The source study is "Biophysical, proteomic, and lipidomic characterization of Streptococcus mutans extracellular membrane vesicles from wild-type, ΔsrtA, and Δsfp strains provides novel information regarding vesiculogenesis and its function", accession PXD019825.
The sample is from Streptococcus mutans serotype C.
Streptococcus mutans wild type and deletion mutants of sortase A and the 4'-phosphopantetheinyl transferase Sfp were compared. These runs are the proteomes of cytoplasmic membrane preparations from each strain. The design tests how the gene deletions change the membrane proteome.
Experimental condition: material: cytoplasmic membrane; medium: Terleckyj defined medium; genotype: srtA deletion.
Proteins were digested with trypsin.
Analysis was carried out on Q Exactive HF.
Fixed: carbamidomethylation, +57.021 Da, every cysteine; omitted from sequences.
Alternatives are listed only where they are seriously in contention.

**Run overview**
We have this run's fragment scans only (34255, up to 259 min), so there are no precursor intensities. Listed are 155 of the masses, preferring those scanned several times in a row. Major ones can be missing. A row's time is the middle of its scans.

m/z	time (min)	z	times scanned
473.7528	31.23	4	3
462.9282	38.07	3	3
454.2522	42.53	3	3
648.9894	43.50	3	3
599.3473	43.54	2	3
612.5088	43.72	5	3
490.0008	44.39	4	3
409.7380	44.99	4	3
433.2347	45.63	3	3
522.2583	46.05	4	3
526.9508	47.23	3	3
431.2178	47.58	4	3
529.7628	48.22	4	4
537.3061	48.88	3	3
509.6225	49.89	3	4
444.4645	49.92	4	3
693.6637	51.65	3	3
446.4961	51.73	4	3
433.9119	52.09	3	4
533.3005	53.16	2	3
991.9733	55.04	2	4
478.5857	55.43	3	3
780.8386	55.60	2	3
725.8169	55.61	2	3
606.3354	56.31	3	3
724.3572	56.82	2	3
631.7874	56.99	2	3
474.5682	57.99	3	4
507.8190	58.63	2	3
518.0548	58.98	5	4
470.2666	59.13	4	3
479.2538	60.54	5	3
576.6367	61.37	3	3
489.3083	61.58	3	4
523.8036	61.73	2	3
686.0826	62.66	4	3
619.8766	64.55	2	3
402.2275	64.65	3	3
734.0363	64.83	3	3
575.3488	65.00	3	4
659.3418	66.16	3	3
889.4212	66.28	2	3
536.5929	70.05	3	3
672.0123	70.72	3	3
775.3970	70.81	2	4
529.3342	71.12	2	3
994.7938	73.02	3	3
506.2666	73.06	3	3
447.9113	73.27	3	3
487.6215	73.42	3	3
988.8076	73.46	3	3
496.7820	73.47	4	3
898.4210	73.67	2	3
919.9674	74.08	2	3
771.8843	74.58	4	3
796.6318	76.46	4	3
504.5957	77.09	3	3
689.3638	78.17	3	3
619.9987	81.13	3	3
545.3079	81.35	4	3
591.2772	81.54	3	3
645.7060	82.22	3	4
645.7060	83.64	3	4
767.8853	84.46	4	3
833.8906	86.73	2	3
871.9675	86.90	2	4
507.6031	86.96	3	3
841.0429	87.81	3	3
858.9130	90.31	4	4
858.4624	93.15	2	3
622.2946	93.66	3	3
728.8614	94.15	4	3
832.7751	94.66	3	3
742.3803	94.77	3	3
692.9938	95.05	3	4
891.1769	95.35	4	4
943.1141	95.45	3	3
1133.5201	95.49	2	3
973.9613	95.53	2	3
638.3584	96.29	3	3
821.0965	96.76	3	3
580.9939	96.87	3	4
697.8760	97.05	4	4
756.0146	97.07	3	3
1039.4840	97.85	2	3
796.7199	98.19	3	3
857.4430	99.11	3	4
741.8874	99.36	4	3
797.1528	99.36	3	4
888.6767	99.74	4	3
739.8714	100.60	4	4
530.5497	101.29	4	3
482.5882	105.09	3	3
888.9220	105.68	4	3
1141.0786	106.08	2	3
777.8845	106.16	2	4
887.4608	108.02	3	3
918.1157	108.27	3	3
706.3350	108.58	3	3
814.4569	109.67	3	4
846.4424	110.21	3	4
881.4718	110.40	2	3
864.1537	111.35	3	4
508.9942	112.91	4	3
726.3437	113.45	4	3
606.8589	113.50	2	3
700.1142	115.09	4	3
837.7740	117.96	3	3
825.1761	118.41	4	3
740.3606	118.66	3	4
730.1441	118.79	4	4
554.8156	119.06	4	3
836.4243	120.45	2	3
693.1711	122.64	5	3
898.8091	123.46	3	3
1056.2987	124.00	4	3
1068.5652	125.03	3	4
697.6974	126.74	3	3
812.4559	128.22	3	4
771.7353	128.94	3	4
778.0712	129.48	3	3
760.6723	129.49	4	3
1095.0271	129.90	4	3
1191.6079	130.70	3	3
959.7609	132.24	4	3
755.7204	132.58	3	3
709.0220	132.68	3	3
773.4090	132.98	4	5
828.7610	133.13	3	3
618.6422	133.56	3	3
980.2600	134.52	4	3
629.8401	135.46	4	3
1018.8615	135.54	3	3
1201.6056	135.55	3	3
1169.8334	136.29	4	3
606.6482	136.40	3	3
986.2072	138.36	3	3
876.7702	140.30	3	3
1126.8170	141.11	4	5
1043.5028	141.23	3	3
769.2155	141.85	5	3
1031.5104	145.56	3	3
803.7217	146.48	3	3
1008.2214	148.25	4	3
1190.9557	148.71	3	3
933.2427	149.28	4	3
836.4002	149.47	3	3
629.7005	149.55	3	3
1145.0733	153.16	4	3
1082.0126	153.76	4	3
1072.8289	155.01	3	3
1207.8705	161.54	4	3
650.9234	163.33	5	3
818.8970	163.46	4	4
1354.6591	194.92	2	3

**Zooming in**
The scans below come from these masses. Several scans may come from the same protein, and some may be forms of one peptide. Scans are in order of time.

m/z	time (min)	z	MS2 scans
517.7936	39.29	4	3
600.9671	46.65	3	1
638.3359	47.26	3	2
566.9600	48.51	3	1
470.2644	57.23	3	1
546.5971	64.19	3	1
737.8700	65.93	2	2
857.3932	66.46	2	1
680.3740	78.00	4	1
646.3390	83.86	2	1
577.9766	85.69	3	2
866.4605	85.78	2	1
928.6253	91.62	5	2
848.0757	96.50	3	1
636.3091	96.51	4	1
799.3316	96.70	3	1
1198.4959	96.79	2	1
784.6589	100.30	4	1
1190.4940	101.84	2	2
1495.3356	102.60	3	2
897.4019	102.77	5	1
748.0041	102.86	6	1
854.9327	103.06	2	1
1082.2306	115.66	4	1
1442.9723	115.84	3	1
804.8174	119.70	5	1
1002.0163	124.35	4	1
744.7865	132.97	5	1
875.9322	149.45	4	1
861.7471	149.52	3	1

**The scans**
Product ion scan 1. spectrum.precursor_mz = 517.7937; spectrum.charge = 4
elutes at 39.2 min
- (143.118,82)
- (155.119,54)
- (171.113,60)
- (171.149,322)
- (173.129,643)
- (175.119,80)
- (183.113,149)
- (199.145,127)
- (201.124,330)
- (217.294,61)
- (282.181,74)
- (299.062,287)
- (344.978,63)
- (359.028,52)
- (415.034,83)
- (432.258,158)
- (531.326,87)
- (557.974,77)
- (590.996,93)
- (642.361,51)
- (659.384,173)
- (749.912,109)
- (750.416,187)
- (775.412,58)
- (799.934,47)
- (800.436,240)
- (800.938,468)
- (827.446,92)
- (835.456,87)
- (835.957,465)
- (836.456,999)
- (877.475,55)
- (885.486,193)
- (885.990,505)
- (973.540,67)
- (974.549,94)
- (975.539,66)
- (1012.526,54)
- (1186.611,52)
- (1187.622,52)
Labelled peaks: {"y1 +R": 175.119, "y4 +SGI": 432.258, "y5 +V": 531.326, "y6 +Q": 659.384, "y9 +KAD": 973.540, "y15^2+": 799.934, "y16^2+ +A": 835.456, "b2 +VT": 201.124, "y6-NH3": 642.361, "y8-H2O": 827.446, "b2-H2O": 183.113, "b3-H2O": 282.181, "a2": 173.129}
Candidates, best first:
#1 VTVVATGVRPDKADQVSGIR, probability 0.90

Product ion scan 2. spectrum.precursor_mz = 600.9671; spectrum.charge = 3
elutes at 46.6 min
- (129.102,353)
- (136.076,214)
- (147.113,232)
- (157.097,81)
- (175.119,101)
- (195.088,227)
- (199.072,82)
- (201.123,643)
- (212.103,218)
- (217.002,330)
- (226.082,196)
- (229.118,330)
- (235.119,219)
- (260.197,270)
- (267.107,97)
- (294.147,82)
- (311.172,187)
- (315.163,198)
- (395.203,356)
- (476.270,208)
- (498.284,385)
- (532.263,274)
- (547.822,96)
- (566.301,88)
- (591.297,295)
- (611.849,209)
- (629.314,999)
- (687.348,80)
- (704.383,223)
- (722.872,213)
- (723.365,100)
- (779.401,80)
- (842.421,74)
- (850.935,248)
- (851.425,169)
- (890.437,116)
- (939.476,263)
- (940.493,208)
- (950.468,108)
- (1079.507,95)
Labelled peaks: {"y1 +K": 147.113, "y2 +L": 260.197, "y4 +SQ[Deamidated]": 476.270, "y5 +D": 591.297, "y6 +I": 704.383, "y8 +GE": 890.437, "y12^2+": 687.348, "y13^2+ +A": 722.872, "y14^2+ +I": 779.401, "y1-H2O": 129.102, "b2-H2O": 226.082, "b5-H2O": 566.301, "b9-H2O": 950.468, "b10-H2O": 1079.507}
Candidates, best first:
#1 ENIARPTEGEIDSQ[Deamidated]LK, probability 0.95

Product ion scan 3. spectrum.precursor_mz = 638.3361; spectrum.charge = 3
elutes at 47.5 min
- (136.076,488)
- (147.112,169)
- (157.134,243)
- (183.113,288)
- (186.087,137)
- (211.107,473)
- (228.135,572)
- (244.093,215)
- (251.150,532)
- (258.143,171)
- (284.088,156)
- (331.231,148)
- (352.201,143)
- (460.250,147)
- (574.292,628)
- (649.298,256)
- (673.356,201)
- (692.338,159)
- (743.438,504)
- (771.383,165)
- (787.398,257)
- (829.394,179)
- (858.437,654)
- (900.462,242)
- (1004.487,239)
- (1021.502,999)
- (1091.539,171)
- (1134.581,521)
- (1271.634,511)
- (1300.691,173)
Labelled peaks: {"y1 +K": 147.112, "y4 +GQQ": 460.250, "y5 +N": 574.292, "y6 +V": 673.356, "y7 +N": 787.398, "y8 +A": 858.437, "y9 +Y": 1021.502, "y10 +L": 1134.581, "y11 +H": 1271.634, "y16^2+": 900.462, "b2 +LN": 228.135, "y2-NH3": 258.143, "y9-NH3": 1004.487, "b2-NH3": 211.107, "int. AN": 186.087, "int. NE": 244.093, "int. IH": 251.150, "immonium Y": 136.076}
Candidates, best first:
#1 LNEATIHLYANVNGQQK, probability 0.99

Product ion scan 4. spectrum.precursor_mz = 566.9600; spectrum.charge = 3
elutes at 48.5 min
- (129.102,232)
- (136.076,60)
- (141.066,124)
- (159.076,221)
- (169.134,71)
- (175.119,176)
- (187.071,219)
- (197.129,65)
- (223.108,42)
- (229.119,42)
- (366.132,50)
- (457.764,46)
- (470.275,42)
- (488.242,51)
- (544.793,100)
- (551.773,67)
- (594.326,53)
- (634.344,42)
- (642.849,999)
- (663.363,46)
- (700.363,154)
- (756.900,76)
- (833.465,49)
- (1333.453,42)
Labelled peaks: {"y1 +R": 175.119, "y8^2+": 488.242, "y9^2+ +I": 544.793, "y10^2+ +V": 594.326, "y11^2+ +P": 642.849, "y12^2+ +D": 700.363, "y13^2+ +I": 756.900, "b2 +GE": 187.071, "y11-NH3^2+": 634.344, "a2": 159.076, "int. PV-CO": 169.134, "int. PV": 197.129, "int. ID": 229.119}
Candidates, best first:
#1 GEIDPVIGRDEEITR, probability 0.99

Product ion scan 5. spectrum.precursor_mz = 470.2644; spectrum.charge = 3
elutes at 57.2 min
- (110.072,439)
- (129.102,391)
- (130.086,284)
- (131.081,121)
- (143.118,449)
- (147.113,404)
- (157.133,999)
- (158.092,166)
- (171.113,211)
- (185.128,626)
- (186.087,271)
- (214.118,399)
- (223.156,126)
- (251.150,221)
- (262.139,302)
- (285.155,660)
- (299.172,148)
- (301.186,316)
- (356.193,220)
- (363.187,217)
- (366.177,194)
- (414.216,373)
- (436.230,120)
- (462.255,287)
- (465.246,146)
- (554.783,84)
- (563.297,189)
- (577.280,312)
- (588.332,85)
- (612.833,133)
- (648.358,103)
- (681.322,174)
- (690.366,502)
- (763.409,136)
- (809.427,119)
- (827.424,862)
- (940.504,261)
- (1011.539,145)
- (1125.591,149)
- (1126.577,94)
Labelled peaks: {"y1 +K": 147.113, "y2 +D": 262.139, "y3 +T": 363.187, "y4 +V": 462.255, "y5 +D": 577.280, "y6 +L": 690.366, "y7 +H": 827.424, "y7^2+": 414.216, "y8 +I": 940.504, "y9 +A": 1011.539, "y10 +N": 1125.591, "y10^2+": 563.297, "y11^2+ +V": 612.833, "b2 +LA": 185.128, "y1-H2O": 129.102, "y1-NH3": 130.086, "y10-NH3^2+": 554.783, "a2": 157.133, "int. AV-CO": 143.118, "int. NA-CO": 158.092, "int. AV": 171.113, "int. NA": 186.087, "int. VN": 214.118, "int. IH-CO": 223.156, "int. IH": 251.150, "int. AVN": 285.155, "int. NAI": 299.172, "int. AVNA": 356.193, "int. HLD": 366.177, "int. NAIH": 436.230, "int. HLDV": 465.246, "immonium H": 110.072}
Candidates, best first:
#1 LAVNAIHLDVTDK, probability 0.99

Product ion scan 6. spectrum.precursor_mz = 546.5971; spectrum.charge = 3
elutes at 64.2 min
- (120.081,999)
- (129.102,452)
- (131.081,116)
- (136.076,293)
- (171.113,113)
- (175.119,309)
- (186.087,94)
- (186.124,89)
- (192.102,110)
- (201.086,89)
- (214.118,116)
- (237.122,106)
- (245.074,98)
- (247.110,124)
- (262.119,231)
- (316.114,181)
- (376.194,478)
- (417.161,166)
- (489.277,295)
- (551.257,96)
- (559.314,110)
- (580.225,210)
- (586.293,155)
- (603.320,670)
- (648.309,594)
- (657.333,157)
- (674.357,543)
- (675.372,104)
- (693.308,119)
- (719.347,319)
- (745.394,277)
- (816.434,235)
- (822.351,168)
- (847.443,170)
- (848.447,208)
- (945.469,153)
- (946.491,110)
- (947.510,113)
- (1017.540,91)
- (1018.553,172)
Labelled peaks: {"y1 +R": 175.119, "y3 +SN": 376.194, "y4 +L": 489.277, "y5 +N": 603.320, "y6 +A": 674.357, "y7 +A": 745.394, "y8 +A": 816.434, "y9 +E": 945.469, "b5": 580.225, "b6 +I": 693.308, "b7 +E": 822.351, "y5-NH3": 586.293, "y6-NH3": 657.333, "b2-H2O": 247.110, "a2": 237.122, "int. AN": 186.087, "int. EA": 201.086, "int. AAA": 214.118, "int. DEA": 316.114, "int. TDEA": 417.161, "immonium Y": 136.076}
Candidates, best first:
#1 YTDEAIEAAANLSNR, probability 0.99
Looks chimeric with: GTFNVVAVKAPGFGDR (3+), giving y5 551.257, y6 648.309, y7 719.347, y8 847.443, y10 1017.540

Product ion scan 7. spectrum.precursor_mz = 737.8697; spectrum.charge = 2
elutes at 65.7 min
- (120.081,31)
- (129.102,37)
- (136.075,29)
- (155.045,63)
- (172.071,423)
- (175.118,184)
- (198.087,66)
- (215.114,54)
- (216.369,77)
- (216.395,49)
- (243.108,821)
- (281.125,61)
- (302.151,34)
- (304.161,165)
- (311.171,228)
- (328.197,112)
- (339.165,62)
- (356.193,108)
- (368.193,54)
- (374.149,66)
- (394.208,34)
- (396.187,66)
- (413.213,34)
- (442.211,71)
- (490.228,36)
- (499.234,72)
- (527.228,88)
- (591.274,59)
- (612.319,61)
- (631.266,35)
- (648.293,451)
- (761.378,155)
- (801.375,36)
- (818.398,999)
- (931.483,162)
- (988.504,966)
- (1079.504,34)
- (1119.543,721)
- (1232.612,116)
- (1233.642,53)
Labelled peaks: {"y1 +R": 175.118, "y2 +E": 304.161, "y4 +GE": 490.228, "y5 +T": 591.274, "y6 +G": 648.293, "y7 +I": 761.378, "y8 +G": 818.398, "y9 +I": 931.483, "y10 +G": 988.504, "y11 +M": 1119.543, "b2 +GN": 172.071, "b3 +A": 243.108, "b4 +L": 356.193, "y6-NH3": 631.266, "y8-NH3": 801.375, "b2-NH3": 155.045, "b4-NH3": 339.165, "b6-NH3": 527.228, "a3": 215.114, "a4": 328.197, "int. LMG": 302.151}
Candidates, best first:
#1 GNALMGIGIGTGEER, probability 0.99

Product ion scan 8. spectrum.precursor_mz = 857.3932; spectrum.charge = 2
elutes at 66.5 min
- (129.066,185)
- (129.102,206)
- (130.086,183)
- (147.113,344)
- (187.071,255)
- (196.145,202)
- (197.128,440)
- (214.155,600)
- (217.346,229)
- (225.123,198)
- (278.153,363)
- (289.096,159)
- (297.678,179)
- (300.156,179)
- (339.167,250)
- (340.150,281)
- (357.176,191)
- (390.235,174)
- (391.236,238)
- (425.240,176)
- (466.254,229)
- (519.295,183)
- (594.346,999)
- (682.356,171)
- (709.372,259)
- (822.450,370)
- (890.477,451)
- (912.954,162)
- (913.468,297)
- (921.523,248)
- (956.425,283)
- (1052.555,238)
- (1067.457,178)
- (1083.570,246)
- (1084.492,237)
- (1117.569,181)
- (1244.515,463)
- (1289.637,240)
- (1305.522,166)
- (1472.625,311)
Labelled peaks: {"y1 +K": 147.113, "y2 +M": 278.153, "y3 +I": 391.236, "y4 +Q": 519.295, "y5 +Y": 682.356, "y7 +NC": 956.425, "y8 +Q": 1084.492, "y9 +C": 1244.515, "y11 +DL": 1472.625, "b3 +QID": 357.176, "y1-H2O": 129.102, "y1-NH3": 130.086, "y8-NH3": 1067.457, "b2-NH3": 225.123, "b3-H2O": 339.167, "b3-NH3": 340.150, "b10-H2O": 1305.522, "a2": 214.155, "int. CQ": 289.096}
Candidates, best first:
#1 QIDLCQNCYQIMK, probability 0.99
Looks chimeric with: EGLMTTIHAYTGDQMVLDGPHRK (3+), giving b2 187.071, b3 300.156, y5 594.346, y6 709.372, y7 822.450, y8 921.523

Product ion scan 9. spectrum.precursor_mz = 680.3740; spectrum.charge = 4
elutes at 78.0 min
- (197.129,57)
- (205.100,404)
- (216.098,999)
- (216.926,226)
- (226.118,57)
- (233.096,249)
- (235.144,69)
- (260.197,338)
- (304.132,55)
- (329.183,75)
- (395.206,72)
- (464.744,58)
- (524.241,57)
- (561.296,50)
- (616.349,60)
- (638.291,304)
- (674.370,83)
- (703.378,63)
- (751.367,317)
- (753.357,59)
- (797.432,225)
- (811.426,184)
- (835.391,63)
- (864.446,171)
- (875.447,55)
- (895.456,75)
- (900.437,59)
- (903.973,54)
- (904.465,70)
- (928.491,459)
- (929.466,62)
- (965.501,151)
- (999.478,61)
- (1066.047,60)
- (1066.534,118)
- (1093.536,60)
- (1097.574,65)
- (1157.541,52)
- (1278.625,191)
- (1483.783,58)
Labelled peaks: {"y2 +LK": 260.197, "y5 +ADD": 561.296, "y6 +L": 674.370, "y7 +H": 811.426, "y19^2+": 1097.574, "y21^3+ +PV": 797.432, "b2 +TN": 216.098, "b3 +I": 329.183, "y15-NH3^2+": 875.447}
Candidates, best first:
#1 TNIPVGELKEKEQSQLIHLADDLK, probability 0.90
Looks chimeric with: TMATIDKNAQTLLNEYGR (3+), giving b2 233.096, b3 304.132, y3 395.206, y5 638.291, y6 751.367, y8 965.501

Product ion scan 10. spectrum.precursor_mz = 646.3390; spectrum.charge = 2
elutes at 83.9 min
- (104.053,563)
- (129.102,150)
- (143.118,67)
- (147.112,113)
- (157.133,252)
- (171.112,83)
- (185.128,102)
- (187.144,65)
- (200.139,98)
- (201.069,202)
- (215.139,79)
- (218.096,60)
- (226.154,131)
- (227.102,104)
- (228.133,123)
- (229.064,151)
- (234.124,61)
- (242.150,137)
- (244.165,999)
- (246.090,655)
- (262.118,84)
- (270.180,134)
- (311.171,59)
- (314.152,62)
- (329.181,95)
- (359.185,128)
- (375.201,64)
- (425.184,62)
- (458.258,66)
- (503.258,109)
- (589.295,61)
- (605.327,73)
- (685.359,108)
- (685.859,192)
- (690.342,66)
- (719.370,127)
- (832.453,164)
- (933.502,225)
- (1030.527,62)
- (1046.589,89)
Labelled peaks: {"y1 +K": 147.112, "y2 +P": 244.165, "y4 +VD": 458.258, "y5 +F": 605.327, "y6 +N": 719.370, "y7 +L": 832.453, "y9 +LT": 1046.589, "b2 +MN": 246.090, "y1-H2O": 129.102, "y2-H2O": 226.154, "b2-NH3": 229.064, "a2": 218.096, "int. LT-CO": 187.144, "int. NL-CO": 200.139, "int. LT": 215.139, "int. NL": 228.133, "int. NF-CO": 234.124, "int. NF": 262.118, "int. NLT-H2O": 311.171, "int. NLT": 329.181, "int. LNF": 375.201, "immonium M": 104.053}
Candidates, best first:
#1 MNLTLNFVDPK, probability 0.99

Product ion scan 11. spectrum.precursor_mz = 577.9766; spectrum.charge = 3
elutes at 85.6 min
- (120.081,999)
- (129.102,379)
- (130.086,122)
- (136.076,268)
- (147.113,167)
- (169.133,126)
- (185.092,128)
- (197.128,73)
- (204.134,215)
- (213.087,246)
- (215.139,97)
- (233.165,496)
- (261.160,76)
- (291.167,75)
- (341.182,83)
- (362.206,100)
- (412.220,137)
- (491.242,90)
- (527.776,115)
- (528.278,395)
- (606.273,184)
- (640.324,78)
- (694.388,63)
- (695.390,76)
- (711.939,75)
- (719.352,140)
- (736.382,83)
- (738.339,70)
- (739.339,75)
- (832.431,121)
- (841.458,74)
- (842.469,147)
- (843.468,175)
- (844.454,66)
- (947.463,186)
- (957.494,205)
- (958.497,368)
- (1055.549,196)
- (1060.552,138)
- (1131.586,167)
Labelled peaks: {"y1 +K": 147.113, "y3 +GS": 291.167, "y4 +A": 362.206, "y5 +E": 491.242, "y6 +D": 606.273, "y7 +L": 719.352, "y8 +L": 832.431, "y9 +D": 947.463, "y10 +I": 1060.552, "y11 +A": 1131.586, "y14^2+ +PDK": 736.382, "b2 +FL": 261.160, "y1-H2O": 129.102, "y1-NH3": 130.086, "a2": 233.165, "int. PD-CO": 185.092, "int. PD": 213.087, "int. PDK": 341.182, "int. PDKA": 412.220, "immonium F": 120.081}
Candidates, best first:
#1 FLPDKAIDLLDEAGSK, probability 0.99

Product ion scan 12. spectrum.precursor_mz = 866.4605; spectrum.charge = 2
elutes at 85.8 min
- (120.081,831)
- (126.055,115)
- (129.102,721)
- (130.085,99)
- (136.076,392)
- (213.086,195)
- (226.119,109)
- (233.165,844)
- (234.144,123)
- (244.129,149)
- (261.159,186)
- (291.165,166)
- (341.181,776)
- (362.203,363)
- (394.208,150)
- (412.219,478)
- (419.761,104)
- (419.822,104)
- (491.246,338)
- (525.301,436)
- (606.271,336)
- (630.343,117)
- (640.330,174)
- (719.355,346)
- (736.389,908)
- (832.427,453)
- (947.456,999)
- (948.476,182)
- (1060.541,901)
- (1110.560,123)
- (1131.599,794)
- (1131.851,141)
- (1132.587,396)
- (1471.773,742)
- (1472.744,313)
Same neutral mass as scan 11, in a different charge state and at about the same time. The peaks in common include scan 11's y5, y6, y7, y8, y9, y10, y11 and y14^2+.
Labelled peaks: {"y2 +SK": 234.144, "y3 +G": 291.165, "y4 +A": 362.203, "y5 +E": 491.246, "y6 +D": 606.271, "y7 +L": 719.355, "y8 +L": 832.427, "y9 +D": 947.456, "y10 +I": 1060.541, "y11 +A": 1131.599, "y12^2+ +K": 630.343, "y14 +PD": 1471.773, "y14^2+": 736.389, "b2 +FL": 261.159, "y1-H2O": 129.102, "y1-NH3": 130.085, "a2": 233.165, "int. PD": 213.086, "int. DK": 244.129, "int. PDK": 341.181, "int. PDKA": 412.219, "int. PDKAI": 525.301, "int. PDKAID": 640.330, "immonium F": 120.081}
Candidates, best first:
#1 FLPDKAIDLLDEAGSK, probability 0.99

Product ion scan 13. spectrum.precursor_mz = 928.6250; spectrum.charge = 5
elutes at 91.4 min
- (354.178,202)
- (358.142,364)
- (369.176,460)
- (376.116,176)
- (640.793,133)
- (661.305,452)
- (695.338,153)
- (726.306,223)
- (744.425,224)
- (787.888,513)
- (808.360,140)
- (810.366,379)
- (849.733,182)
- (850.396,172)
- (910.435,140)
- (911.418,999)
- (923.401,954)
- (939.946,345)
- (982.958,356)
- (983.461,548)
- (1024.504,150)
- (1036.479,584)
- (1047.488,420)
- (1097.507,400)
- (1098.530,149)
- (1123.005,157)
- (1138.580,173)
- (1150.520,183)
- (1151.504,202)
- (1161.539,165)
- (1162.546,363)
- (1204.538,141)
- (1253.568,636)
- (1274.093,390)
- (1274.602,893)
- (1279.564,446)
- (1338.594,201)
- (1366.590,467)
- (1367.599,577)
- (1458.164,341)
Labelled peaks: {"y5": 744.425, "y13^2+": 787.888, "y17^2+": 982.958, "y19^2+ +TQ": 1097.507, "y20^2+ +Q": 1161.539, "y22^2+ +PQ": 1274.093, "y22^3+": 849.733, "y26^2+": 1458.164, "b5": 661.305, "b6 +F": 808.360, "b7 +D": 923.401, "b8 +L": 1036.479, "b9 +N": 1150.520, "b10 +E": 1279.564, "b11 +S": 1366.590, "a11": 1338.594, "int. PQQ": 354.178, "int. PEM": 358.142, "int. PAAE": 369.176, "y17^2+ M+1": 983.461, "y22^2+ M+1": 1274.602, "b11 M+1": 1367.599}
Candidates, best first:
#1 RQNFDFDLNESPEMPAAEPQQTQSSSEPQQSAFGDWNLRR selected as M+1, probability 0.90

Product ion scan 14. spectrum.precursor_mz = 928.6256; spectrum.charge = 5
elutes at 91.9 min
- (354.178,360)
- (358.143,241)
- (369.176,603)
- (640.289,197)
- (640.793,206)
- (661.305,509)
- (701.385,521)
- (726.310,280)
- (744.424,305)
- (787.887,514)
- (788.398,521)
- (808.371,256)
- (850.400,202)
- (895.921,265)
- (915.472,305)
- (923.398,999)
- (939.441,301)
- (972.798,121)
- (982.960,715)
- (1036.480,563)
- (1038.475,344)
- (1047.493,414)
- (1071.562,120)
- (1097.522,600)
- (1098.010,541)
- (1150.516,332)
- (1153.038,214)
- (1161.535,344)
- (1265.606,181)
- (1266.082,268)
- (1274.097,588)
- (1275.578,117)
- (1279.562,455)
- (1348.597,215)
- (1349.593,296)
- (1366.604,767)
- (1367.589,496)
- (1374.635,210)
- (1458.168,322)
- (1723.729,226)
Labelled peaks: {"y5": 744.424, "y13^2+": 787.887, "y15^2+ +SE": 895.921, "y16^2+ +S": 939.441, "y17^2+ +S": 982.960, "y19^2+ +TQ": 1097.522, "y20^2+ +Q": 1161.535, "y22^2+ +PQ": 1274.097, "y26^2+": 1458.168, "b5": 661.305, "b6 +F": 808.371, "b7 +D": 923.398, "b8 +L": 1036.480, "b9 +N": 1150.516, "b10 +E": 1279.562, "b10^2+": 640.289, "b11 +S": 1366.604, "b14 +PEM": 1723.729, "y18-NH3^2+": 1038.475, "y20-NH3^2+": 1153.038, "y22-NH3^2+": 1265.606, "b11-H2O": 1348.597, "b11-NH3": 1349.593, "int. PQQ": 354.178, "int. PEM": 358.143, "int. PAAE": 369.176, "b10^2+ M+1": 640.793}
Candidates, best first:
#1 RQNFDFDLNESPEMPAAEPQQTQSSSEPQQSAFGDWNLRR selected as M+1, probability 0.90

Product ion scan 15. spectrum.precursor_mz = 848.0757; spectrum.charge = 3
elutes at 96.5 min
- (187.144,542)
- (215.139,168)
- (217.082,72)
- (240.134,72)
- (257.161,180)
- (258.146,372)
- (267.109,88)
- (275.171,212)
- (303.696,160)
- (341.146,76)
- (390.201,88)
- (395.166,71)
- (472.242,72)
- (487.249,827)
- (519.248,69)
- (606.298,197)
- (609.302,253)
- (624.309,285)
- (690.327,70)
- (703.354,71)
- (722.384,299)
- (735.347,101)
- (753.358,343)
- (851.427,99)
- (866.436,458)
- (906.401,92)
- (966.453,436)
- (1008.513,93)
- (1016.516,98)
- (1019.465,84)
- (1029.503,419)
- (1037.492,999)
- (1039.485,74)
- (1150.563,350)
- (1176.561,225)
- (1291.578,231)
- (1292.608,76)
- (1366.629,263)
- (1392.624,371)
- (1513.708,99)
Labelled peaks: {"y2 +QK": 275.171, "y3 +D": 390.201, "y4 +P": 487.249, "y5 +H": 624.309, "y6 +E": 753.358, "y7 +L": 866.436, "y8 +Y": 1029.503, "y9 +F": 1176.561, "y10 +D": 1291.578, "y11 +T": 1392.624, "b2 +TI": 215.139, "b4 +QE": 472.242, "b5 +H": 609.302, "b6 +I": 722.384, "b7 +E": 851.427, "b8 +D": 966.453, "b9 +A": 1037.492, "b9^2+": 519.248, "b10 +I": 1150.563, "b12 +TD": 1366.629, "b13 +F": 1513.708, "y2-H2O": 257.161, "y2-NH3": 258.146, "y5-H2O": 606.298, "y6-H2O": 735.347, "b9-H2O": 1019.465, "a2": 187.144, "int. TD": 217.082, "int. EH": 267.109, "int. PDQ": 341.146, "int. QEH": 395.166}
Candidates, best first:
#1 TIQEHIEDAITDFYLEHPDQK, probability 0.99

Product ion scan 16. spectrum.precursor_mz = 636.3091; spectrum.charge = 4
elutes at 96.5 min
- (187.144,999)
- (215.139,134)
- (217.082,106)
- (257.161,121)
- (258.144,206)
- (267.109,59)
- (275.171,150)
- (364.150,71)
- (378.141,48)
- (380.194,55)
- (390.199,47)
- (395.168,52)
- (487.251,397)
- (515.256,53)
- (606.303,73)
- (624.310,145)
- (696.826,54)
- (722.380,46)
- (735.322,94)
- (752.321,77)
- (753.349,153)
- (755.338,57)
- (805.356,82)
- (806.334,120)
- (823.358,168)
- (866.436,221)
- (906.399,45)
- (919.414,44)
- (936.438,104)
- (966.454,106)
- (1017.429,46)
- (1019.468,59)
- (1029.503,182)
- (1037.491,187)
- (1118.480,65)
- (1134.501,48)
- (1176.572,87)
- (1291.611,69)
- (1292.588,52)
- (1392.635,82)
The same neutral mass as scan 15, at another charge and at about the same time. The peaks in common include scan 15's y3, y4, y5, y6, y7, y8, y9 and y11.
Labelled peaks: {"y2 +QK": 275.171, "y3 +D": 390.199, "y4 +P": 487.251, "y5 +H": 624.310, "y6 +E": 753.349, "y7 +L": 866.436, "y8 +Y": 1029.503, "y8^2+": 515.256, "y9 +F": 1176.572, "y10 +D": 1291.611, "y11 +T": 1392.635, "y11^2+": 696.826, "b2 +TI": 215.139, "b6": 722.380, "b8 +ED": 966.454, "b9 +A": 1037.491, "y2-H2O": 257.161, "y2-NH3": 258.144, "y5-H2O": 606.303, "b9-H2O": 1019.468, "a2": 187.144, "int. TD": 217.082, "int. EH": 267.109, "int. TDF": 364.150, "int. EHI": 380.194, "int. QEH": 395.168}
Candidates, best first:
#1 TIQEHIEDAITDFYLEHPDQK, probability 0.99

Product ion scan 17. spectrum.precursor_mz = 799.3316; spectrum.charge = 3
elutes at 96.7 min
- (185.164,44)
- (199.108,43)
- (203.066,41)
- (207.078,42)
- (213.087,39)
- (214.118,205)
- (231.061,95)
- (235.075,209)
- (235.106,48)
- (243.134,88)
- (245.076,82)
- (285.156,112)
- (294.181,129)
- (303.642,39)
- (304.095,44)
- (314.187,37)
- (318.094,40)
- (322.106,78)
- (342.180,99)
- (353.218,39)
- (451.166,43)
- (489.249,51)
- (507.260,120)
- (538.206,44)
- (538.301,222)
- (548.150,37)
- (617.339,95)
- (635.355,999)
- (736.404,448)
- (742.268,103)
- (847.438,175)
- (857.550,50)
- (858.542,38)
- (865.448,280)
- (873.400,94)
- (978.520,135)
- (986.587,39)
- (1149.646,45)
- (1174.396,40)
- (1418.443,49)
Labelled peaks: {"y2 +FK": 294.181, "y4 +PF": 538.301, "y5 +P": 635.355, "y6 +T": 736.404, "y7 +E": 865.448, "y8 +L": 978.520, "b2 +M[Oxidation]S": 235.075, "b3 +S": 322.106, "b7": 742.268, "b11": 1174.396, "b13 +DE": 1418.443, "y7-H2O": 847.438, "b3-H2O": 304.095, "b4-H2O": 451.166, "a2": 207.078, "int. TP": 199.108, "int. DS": 203.066, "int. DD": 231.061, "int. SF": 235.106, "int. EL": 243.134, "int. DE": 245.076, "int. DSD": 318.094, "int. PPF": 342.180, "int. PPFF": 489.249}
Candidates, best first:
#1 M[Oxidation]SSFSADSDDDDELETPPFFK, probability 0.99

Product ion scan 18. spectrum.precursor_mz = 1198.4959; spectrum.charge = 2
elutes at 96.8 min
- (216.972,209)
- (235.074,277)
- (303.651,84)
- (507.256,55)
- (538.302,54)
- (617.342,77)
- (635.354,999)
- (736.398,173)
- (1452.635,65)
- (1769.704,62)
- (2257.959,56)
Same neutral mass as scan 17, at another charge and at about the same time. Recurring here: scan 17's b2, y4, y5 and y6.
Labelled peaks: {"y4": 538.302, "y5 +P": 635.354, "y6 +T": 736.398, "y12": 1452.635, "y15 +DSD": 1769.704, "b2 +M[Oxidation]S": 235.074}
Candidates, best first:
#1 M[Oxidation]SSFSADSDDDDELETPPFFK, probability 0.90

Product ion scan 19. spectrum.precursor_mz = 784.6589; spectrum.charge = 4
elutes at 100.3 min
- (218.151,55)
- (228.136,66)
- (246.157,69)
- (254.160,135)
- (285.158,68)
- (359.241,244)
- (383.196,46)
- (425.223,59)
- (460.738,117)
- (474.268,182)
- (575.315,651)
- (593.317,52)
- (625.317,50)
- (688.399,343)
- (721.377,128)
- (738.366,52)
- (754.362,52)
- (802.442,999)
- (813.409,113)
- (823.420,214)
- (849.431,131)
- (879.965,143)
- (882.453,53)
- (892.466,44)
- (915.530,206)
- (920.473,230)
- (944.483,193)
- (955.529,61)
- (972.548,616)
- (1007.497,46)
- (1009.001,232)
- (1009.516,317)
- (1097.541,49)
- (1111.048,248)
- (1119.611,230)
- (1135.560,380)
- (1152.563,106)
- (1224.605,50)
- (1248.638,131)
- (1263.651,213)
Labelled peaks: {"y2 +AR": 246.157, "y3 +I": 359.241, "y4 +D": 474.268, "y5 +T": 575.315, "y6 +L": 688.399, "y7 +N": 802.442, "y8 +I": 915.530, "y9 +G": 972.548, "y10 +F": 1119.611, "y11 +E": 1248.638, "b2 +RP": 254.160, "b6": 593.317, "b7 +Q": 721.377, "b8 +Q": 849.431, "b8^2+": 425.223, "b9 +A": 920.473, "b9^2+": 460.738, "b10 +S": 1007.497, "b11 +Q": 1135.560, "b12 +K": 1263.651, "b14^2+ +PN[Deamidated]": 738.366, "b16^2+ +GL": 823.420, "b17^2+ +L": 879.965, "b18^2+ +E": 944.483, "b19^2+ +E": 1009.001, "b21^2+ +FG": 1111.048, "b23^2+ +IN": 1224.605, "y9-NH3": 955.529, "int. IN": 228.136, "int. PN[Deamidated]GLLE": 625.317}
Candidates, best first:
#1 RPGGPQQQASQKPN[Deamidated]GLLEEFGINLTDIAR, probability 0.95

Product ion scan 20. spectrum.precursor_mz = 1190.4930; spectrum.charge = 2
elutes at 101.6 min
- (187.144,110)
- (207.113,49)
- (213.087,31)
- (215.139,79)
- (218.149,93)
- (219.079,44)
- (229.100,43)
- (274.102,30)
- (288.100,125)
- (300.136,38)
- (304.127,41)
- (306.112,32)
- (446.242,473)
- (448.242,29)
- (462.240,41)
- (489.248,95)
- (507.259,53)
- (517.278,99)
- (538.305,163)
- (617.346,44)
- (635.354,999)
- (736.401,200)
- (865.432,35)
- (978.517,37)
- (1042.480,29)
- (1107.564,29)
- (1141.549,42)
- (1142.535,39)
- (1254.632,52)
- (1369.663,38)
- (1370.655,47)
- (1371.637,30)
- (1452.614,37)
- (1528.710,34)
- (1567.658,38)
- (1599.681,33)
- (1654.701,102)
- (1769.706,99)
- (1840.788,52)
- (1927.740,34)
Relative to scan 17, the neutral mass is about 16.00 Da lighter. The peaks in common include that scan's y4, y5, y6, y7 and y8. Moved by the same mass: that scan's b2 to 219.079, b3 to 306.112.
Labelled peaks: {"y4": 538.305, "y5 +P": 635.354, "y6 +T": 736.401, "y7 +E": 865.432, "y8 +L": 978.517, "y9 +E": 1107.564, "y13": 1567.658, "y14 +S": 1654.701, "y15 +D": 1769.706, "y16 +A": 1840.788, "b2 +MS": 219.079, "b3 +S": 306.112, "b3-H2O": 288.100, "int. SAD": 274.102, "int. PPFF": 489.248}
Candidates, best first:
#1 MSSFSADSDDDDELETPPFFK, probability 0.99

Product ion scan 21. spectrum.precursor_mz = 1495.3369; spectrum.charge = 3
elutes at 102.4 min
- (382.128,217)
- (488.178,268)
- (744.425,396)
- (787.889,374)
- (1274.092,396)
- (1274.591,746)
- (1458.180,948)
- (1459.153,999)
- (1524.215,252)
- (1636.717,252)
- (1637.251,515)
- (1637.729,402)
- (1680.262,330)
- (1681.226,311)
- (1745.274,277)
Labelled peaks: {"y5": 744.425, "y13^2+": 787.889, "y22^2+": 1274.092, "y26^2+": 1458.180, "y30^2+": 1680.262, "b4-NH3": 488.178, "y22^2+ M+1": 1274.591}
Candidates, best first:
#1 QNFDFDLNESPEMPAAEPQQTQSSSEPQQSAFGDWNLRR selected as M+2, probability 0.35
#2 QN[Deamidated]FDFDLNESPEMPAAEPQQTQSSSEPQQSAFGDWNLRR selected as M+1, probability 0.15
#3 QNFDFDLN[Deamidated]ESPEMPAAEPQQTQSSSEPQQSAFGDWNLRR selected as M+1, probability 0.05
#4 another sequence or form, probability 0.45

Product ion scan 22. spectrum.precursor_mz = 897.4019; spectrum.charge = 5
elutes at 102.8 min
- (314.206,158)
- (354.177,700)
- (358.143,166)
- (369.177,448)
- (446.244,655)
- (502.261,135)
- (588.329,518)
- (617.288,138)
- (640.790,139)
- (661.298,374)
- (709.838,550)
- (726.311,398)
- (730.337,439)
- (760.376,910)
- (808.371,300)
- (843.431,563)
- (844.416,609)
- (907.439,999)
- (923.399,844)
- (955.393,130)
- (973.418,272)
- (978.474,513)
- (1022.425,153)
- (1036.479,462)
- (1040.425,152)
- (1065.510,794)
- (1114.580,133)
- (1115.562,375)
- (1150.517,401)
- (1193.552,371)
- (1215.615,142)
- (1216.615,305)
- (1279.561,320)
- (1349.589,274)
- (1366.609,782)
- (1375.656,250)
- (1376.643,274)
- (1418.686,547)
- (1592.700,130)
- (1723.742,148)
Labelled peaks: {"y4": 588.329, "y6 +GD": 760.376, "y7 +F": 907.439, "y8 +A": 978.474, "y9 +S": 1065.510, "y10 +Q": 1193.552, "y12 +PQ": 1418.686, "y12^2+": 709.838, "b5": 661.298, "b6 +F": 808.371, "b7 +D": 923.399, "b8 +L": 1036.479, "b9 +N": 1150.517, "b10 +E": 1279.561, "b11 +S": 1366.609, "b13 +PE": 1592.700, "b14 +M": 1723.742, "b11-NH3": 1349.589, "b17-NH3^2+": 973.418, "int. PQQ": 354.177, "int. PEM": 358.143, "int. PAAE": 369.177}
Candidates, best first:
#1 RQNFDFDLNESPEMPAAEPQQTQSSSEPQQSAFGDWNLR selected as M+1, probability 0.50
#2 RQNFDFDLNESPEMPAAEPQ[Deamidated]QTQSSSEPQQSAFGDWNLR, probability 0.15
#3 RQNFDFDLNESPEMPAAEPQQTQ[Deamidated]SSSEPQQSAFGDWNLR, probability 0.15
#4 RQNFDFDLNESPEMPAAEPQQ[Deamidated]TQSSSEPQQSAFGDWNLR, probability 0.10

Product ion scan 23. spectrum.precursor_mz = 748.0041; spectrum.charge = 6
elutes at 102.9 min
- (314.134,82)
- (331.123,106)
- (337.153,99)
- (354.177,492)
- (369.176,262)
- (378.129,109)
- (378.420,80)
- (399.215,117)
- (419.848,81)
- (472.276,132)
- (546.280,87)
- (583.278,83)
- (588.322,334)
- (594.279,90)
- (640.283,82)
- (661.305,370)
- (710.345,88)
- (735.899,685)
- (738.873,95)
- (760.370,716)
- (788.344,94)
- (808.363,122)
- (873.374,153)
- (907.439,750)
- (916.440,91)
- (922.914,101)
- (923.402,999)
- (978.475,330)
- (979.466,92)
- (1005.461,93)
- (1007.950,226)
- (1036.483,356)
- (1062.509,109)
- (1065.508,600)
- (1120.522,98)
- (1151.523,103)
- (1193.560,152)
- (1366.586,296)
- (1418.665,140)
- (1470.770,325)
Labelled peaks: {"y4": 588.322, "y6 +GD": 760.370, "y7 +F": 907.439, "y8 +A": 978.475, "y9 +S": 1065.508, "y10 +Q": 1193.560, "y12 +PQ": 1418.665, "b3 +RQN": 399.215, "b4 +F": 546.280, "b5 +D": 661.305, "b6 +F": 808.363, "b7 +D": 923.402, "b8 +L": 1036.483, "b10^2+ +NE": 640.283, "b11 +S": 1366.586, "b13-NH3^2+": 788.344, "int. ESP": 314.134, "int. NES": 331.123, "int. PQQ": 354.177, "int. PAAE": 369.176, "int. DFD": 378.129, "int. PQQTQ": 583.278}
Candidates, best first:
#1 RQNFDFDLNESPEMPAAEPQQTQSSSEPQQSAFGDWNLR selected as M+1, probability 0.70
#2 RQNFDFDLNESPEMPAAEPQ[Deamidated]QTQSSSEPQQSAFGDWNLR, probability 0.05
#3 RQNFDFDLNESPEMPAAEPQQTQ[Deamidated]SSSEPQQSAFGDWNLR, probability 0.05
#4 RQNFDFDLNESPEMPAAEPQQ[Deamidated]TQSSSEPQQSAFGDWNLR, probability 0.05
#5 another sequence or form, probability 0.15

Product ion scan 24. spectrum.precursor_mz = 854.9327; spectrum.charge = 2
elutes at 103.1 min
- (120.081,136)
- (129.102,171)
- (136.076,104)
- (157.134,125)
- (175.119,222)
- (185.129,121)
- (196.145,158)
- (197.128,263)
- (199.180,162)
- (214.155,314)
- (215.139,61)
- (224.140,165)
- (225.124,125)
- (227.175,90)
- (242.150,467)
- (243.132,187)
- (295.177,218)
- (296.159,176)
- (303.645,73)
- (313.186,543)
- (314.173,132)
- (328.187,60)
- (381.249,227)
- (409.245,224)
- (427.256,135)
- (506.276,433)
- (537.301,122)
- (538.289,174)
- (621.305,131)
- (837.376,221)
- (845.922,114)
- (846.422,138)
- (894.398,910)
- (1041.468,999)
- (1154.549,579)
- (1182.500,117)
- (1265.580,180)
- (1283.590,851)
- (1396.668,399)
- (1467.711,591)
Labelled peaks: {"y1 +R": 175.119, "y4 +SMI": 506.276, "y5 +D": 621.305, "y7 +SE": 837.376, "y8 +G": 894.398, "y9 +F": 1041.468, "y10 +L": 1154.549, "y11 +E": 1283.590, "y12 +I": 1396.668, "y13 +A": 1467.711, "b2 +QL": 242.150, "b3 +A": 313.186, "y11-H2O": 1265.580, "b2-H2O": 224.140, "b2-NH3": 225.124, "b3-H2O": 295.177, "b3-NH3": 296.159, "b4-NH3": 409.245, "b5-H2O": 537.301, "b5-NH3": 538.289, "a2": 214.155, "prec-H2O^2+": 845.922, "prec-NH3^2+": 846.422, "int. LA-CO": 157.134, "int. LA": 185.129, "int. IE-CO": 215.139, "int. IE": 243.132, "int. AIE": 314.173, "int. LAIE": 427.256, "immonium F": 120.081}
Candidates, best first:
#1 QLAIELFGSEDSMIR, probability 0.99

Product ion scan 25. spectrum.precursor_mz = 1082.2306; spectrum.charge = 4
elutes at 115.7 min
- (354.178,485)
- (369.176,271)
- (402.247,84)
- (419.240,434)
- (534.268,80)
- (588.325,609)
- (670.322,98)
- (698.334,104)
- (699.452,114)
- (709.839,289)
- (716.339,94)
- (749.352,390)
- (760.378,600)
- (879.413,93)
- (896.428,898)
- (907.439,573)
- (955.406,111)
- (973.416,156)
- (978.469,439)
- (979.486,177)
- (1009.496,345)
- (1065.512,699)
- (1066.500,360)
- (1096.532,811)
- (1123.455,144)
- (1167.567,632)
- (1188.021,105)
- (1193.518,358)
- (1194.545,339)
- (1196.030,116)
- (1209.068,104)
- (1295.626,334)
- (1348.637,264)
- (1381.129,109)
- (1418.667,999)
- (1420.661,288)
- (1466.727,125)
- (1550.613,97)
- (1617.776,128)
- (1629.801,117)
Labelled peaks: {"y3 +NLR": 402.247, "y4 +W": 588.325, "y6 +GD": 760.378, "y7 +F": 907.439, "y8 +A": 978.469, "y9 +S": 1065.512, "y12 +PQQ": 1418.667, "y12^2+": 709.839, "y21^2+": 1196.030, "b9": 1123.455, "b13-NH3": 1550.613, "int. PQQ": 354.178, "int. PAAE": 369.176}
Candidates, best first:
#1 QNFDFDLNESPEMPAAEPQQTQSSSEPQQSAFGDWNLR, probability 0.60
#2 another sequence or form, probability 0.40
Looks chimeric with: VTSVEEAIEISNKSEYGLQASIFTNDFPR (3+), giving y3 419.240, y4 534.268, b7 716.339, y6 749.352, y7 896.428, y9 1096.532, y10 1167.567, y11 1295.626

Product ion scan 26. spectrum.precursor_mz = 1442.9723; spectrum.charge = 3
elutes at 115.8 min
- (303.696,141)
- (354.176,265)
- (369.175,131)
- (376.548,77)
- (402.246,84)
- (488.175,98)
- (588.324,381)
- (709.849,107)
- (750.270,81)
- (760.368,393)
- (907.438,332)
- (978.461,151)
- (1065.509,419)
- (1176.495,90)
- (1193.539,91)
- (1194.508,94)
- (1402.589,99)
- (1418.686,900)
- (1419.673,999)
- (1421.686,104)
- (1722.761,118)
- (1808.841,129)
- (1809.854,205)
Labelled peaks: {"y3 +NLR": 402.246, "y4 +W": 588.324, "y6 +GD": 760.368, "y7 +F": 907.438, "y8 +A": 978.461, "y9 +S": 1065.509, "y12 +PQQ": 1418.686, "y12^2+": 709.849, "y16": 1808.841, "b4-NH3": 488.175, "b6-NH3": 750.270, "int. PQQ": 354.176, "int. PAAE": 369.175, "y16 M+1": 1809.854}
Candidates, best first:
#1 QNFDFDLNESPEMPAAEPQQTQSSSEPQQSAFGDWNLR selected as M+1, probability 0.45
#2 QN[Deamidated]FDFDLNESPEMPAAEPQQTQSSSEPQQSAFGDWNLR, probability 0.05
#3 another sequence or form, probability 0.50

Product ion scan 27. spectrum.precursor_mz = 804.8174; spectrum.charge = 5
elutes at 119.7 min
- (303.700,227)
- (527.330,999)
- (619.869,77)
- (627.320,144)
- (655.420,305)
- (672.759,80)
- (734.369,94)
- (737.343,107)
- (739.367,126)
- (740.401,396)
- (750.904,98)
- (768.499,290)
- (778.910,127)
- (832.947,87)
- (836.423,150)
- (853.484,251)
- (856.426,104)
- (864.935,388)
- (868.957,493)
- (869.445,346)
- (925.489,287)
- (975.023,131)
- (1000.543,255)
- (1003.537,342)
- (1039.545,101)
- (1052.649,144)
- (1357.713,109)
Labelled peaks: {"y5": 527.330, "y6 +K": 655.420, "y7 +L": 768.499, "y10 +GNI": 1052.649, "y12^2+ +DA": 619.869, "y15^2+ +GNM[Oxidation]": 778.910, "y16^2+ +D": 836.423, "y17^2+ +G": 864.935, "b5": 627.320, "b6 +I": 740.401, "b7 +L": 853.484, "b8 +F": 1000.543, "b11 +IDE": 1357.713, "b14^2+ +IHE": 868.957, "b15^2+ +I": 925.489, "b16^2+ +V": 975.023, "b17^2+ +G": 1003.537, "y17-NH3^2+": 856.426}
Candidates, best first:
#1 QRQDVILFIDEIHEIVGAGSAGDGNM[Oxidation]DAGNILKPALAR, probability 0.90

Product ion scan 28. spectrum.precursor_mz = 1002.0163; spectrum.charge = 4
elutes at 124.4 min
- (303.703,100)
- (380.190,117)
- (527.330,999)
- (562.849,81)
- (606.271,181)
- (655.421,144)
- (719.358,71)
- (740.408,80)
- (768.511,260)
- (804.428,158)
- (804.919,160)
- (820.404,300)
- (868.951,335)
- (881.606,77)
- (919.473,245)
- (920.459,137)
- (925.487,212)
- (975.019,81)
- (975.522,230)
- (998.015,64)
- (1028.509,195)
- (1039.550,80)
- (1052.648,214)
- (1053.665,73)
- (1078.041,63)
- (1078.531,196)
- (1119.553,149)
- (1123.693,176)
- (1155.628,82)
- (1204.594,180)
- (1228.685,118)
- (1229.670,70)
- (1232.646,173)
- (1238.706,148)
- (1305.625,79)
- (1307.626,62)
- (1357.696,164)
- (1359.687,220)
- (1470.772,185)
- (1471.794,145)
Labelled peaks: {"y5": 527.330, "y6 +K": 655.421, "y7 +L": 768.511, "y8 +I": 881.606, "y10 +GN": 1052.648, "y11 +A": 1123.693, "y12 +D": 1238.706, "y22^2+": 1028.509, "y23^2+ +V": 1078.041, "b6": 740.408, "b10": 1228.685, "b11 +E": 1357.696, "b12 +I": 1470.772, "b13^2+ +H": 804.428, "b14^2+ +E": 868.951, "b15^2+ +I": 925.487, "b16^2+ +V": 975.019, "b23^2+": 1232.646, "int. EIH": 380.190, "b16^2+ M+1": 975.522}
Candidates, best first:
#1 QRQDVILFIDEIHEIVGAGSAGDGNMDAGNILKPALAR selected as M+1, probability 0.70
#2 QRQDVILFIDEIHEIVGAGSAGDGN[Deamidated]MDAGNILKPALAR, probability 0.05
#3 another sequence or form, probability 0.25

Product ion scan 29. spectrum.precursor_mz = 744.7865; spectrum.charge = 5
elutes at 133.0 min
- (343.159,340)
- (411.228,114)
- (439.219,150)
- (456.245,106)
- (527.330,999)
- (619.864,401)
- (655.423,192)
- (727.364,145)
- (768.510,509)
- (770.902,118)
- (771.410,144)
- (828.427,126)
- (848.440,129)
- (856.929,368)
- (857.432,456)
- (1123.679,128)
Relative to scan 27, this peptide measures about 300.15 Da lighter. Shared peaks include that scan's y5, y6, y7 and y12^2+.
Labelled peaks: {"y5": 527.330, "y6 +K": 655.423, "y7 +L": 768.510, "y11": 1123.679, "y12^2+ +D": 619.864, "y15^2+ +GNM": 770.902, "y16^2+ +D": 828.427, "y17^2+ +G": 856.929, "b3 +QDV": 343.159, "b4 +I": 456.245, "y17-NH3^2+": 848.440, "b4-NH3": 439.219, "y15^2+ M+1": 771.410, "y17^2+ M+1": 857.432}
Candidates, best first:
#1 QDVILFIDEIHEIVGAGSAGDGNMDAGNILKPALAR, probability 0.90

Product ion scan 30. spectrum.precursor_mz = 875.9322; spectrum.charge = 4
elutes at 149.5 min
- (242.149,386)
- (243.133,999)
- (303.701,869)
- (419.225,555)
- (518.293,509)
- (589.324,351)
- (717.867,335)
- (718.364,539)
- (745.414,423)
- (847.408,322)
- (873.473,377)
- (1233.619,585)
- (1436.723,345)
Labelled peaks: {"y4": 419.225, "y5 +V": 518.293, "y6 +A": 589.324, "y7 +E": 718.364, "y8 +E": 847.408, "y13": 1436.723, "b2 +EL": 243.133, "int. QI": 242.149}
Candidates, best first:
#1 ELIYQISDYLNENDIQILNTNFEEAVSNAK, probability 0.60
#2 another sequence or form, probability 0.40

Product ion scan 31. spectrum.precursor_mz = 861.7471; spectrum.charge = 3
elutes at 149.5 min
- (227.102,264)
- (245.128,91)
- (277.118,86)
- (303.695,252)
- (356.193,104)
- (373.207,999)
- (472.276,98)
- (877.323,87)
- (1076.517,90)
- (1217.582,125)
Labelled peaks: {"y3 +PEK": 373.207, "y4 +V": 472.276, "b6": 877.323, "int. EP": 227.102, "int. PF": 245.128, "int. FE": 277.118}
Candidates, best first:
#1 YNCYFEPFIGGGALFFDLVPEK, probability 0.60
#2 another sequence or form, probability 0.40

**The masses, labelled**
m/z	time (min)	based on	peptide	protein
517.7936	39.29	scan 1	VTVVATGVRPDKADQVSGIR	ftsZ
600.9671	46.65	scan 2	ENIARPTEGEIDSQ[Deamidated]LK	ftsZ
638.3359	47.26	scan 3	LNEATIHLYANVNGQQK	ATP-dependent Clp protease ATP-binding subunit (A0AAX1JZI0)
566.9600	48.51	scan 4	GEIDPVIGRDEEITR	ATP-dependent Clp protease ATP-binding subunit (A0AAX1JZI0)
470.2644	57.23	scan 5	LAVNAIHLDVTDK	ATP-dependent Clp protease ATP-binding subunit (A0AAX1JZI0)
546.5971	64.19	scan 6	YTDEAIEAAANLSNR	ATP-dependent Clp protease ATP-binding subunit (A0AAX1JZI0)
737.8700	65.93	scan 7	GNALMGIGIGTGEER	ftsZ
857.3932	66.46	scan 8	QIDLCQNCYQIMK	ATP-dependent Clp protease ATP-binding subunit (A0AAX1JZI0)
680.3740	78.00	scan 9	TNIPVGELKEKEQSQLIHLADDLK	ATP-dependent Clp protease ATP-binding subunit (A0AAX1JZI0)
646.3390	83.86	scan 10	MNLTLNFVDPK	ATP-dependent Clp protease ATP-binding subunit (A0AAX1JZI0)
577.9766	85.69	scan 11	FLPDKAIDLLDEAGSK	ATP-dependent Clp protease ATP-binding subunit (A0AAX1JZI0)
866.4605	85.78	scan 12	FLPDKAIDLLDEAGSK	ATP-dependent Clp protease ATP-binding subunit (A0AAX1JZI0)
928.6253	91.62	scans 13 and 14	RQNFDFDLNESPEMPAAEPQQTQSSSEPQQSAFGDWNLRR selected as M+1	ftsZ
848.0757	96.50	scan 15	TIQEHIEDAITDFYLEHPDQK	ATP-dependent Clp protease ATP-binding subunit (A0AAX1JZI0)
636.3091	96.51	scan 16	TIQEHIEDAITDFYLEHPDQK	ATP-dependent Clp protease ATP-binding subunit (A0AAX1JZI0)
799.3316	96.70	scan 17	M[Oxidation]SSFSADSDDDDELETPPFFK	ftsZ
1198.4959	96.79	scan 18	M[Oxidation]SSFSADSDDDDELETPPFFK	ftsZ
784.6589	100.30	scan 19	RPGGPQQQASQKPN[Deamidated]GLLEEFGINLTDIAR	ATP-dependent Clp protease ATP-binding subunit (A0AAX1JZI0)
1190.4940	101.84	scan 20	MSSFSADSDDDDELETPPFFK	ftsZ
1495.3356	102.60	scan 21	QNFDFDLNESPEMPAAEPQQTQSSSEPQQSAFGDWNLRR selected as M+2 (only a guess)	ftsZ, if the peptide is right
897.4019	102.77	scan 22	RQNFDFDLNESPEMPAAEPQQTQSSSEPQQSAFGDWNLR selected as M+1 (uncertain)	ftsZ
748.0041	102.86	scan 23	RQNFDFDLNESPEMPAAEPQQTQSSSEPQQSAFGDWNLR selected as M+1 (uncertain)	ftsZ
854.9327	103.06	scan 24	QLAIELFGSEDSMIR	ATP-dependent Clp protease ATP-binding subunit (A0AAX1JZI0)
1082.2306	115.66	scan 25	QNFDFDLNESPEMPAAEPQQTQSSSEPQQSAFGDWNLR (uncertain)	ftsZ, if the peptide is right
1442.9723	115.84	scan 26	QNFDFDLNESPEMPAAEPQQTQSSSEPQQSAFGDWNLR selected as M+1 (only a guess)	ftsZ, if the peptide is right
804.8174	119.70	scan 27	QRQDVILFIDEIHEIVGAGSAGDGNM[Oxidation]DAGNILKPALAR	ATP-dependent Clp protease ATP-binding subunit (A0AAX1JZI0)
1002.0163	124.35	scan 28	QRQDVILFIDEIHEIVGAGSAGDGNMDAGNILKPALAR selected as M+1 (uncertain)	ATP-dependent Clp protease ATP-binding subunit (A0AAX1JZI0), if the peptide is right
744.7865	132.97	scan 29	QDVILFIDEIHEIVGAGSAGDGNMDAGNILKPALAR	ATP-dependent Clp protease ATP-binding subunit (A0AAX1JZI0)
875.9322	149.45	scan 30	ELIYQISDYLNENDIQILNTNFEEAVSNAK (uncertain)	dam, if the peptide is right
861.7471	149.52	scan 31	YNCYFEPFIGGGALFFDLVPEK (uncertain)	dam, if the peptide is right

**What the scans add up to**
- Scans 1, 2, 7, 13, 14, 17, 18, 20, 22 and 23: 6 peptides of Cell division protein FtsZ (ftsZ, Q8DVD9). These scans cover residues 223-237, 309-328 and 356-432 of its 434 residues. Scans 21, 25 and 26 may belong here too.
- Scans 3, 4, 5, 6, 8, 9, 10, 11, 12, 15, 16, 19, 24, 27 and 29: 13 peptides of ATP-dependent Clp protease ATP-binding subunit (IGS65_005135, A0AAX1JZI0). These scans cover residues 8-37, 98-126, 128-142, 221-258, 317-331, 337-363, 427-450, 500-514, 670-682 and 704-724 of its 753 residues. Scan 28 may belong here too.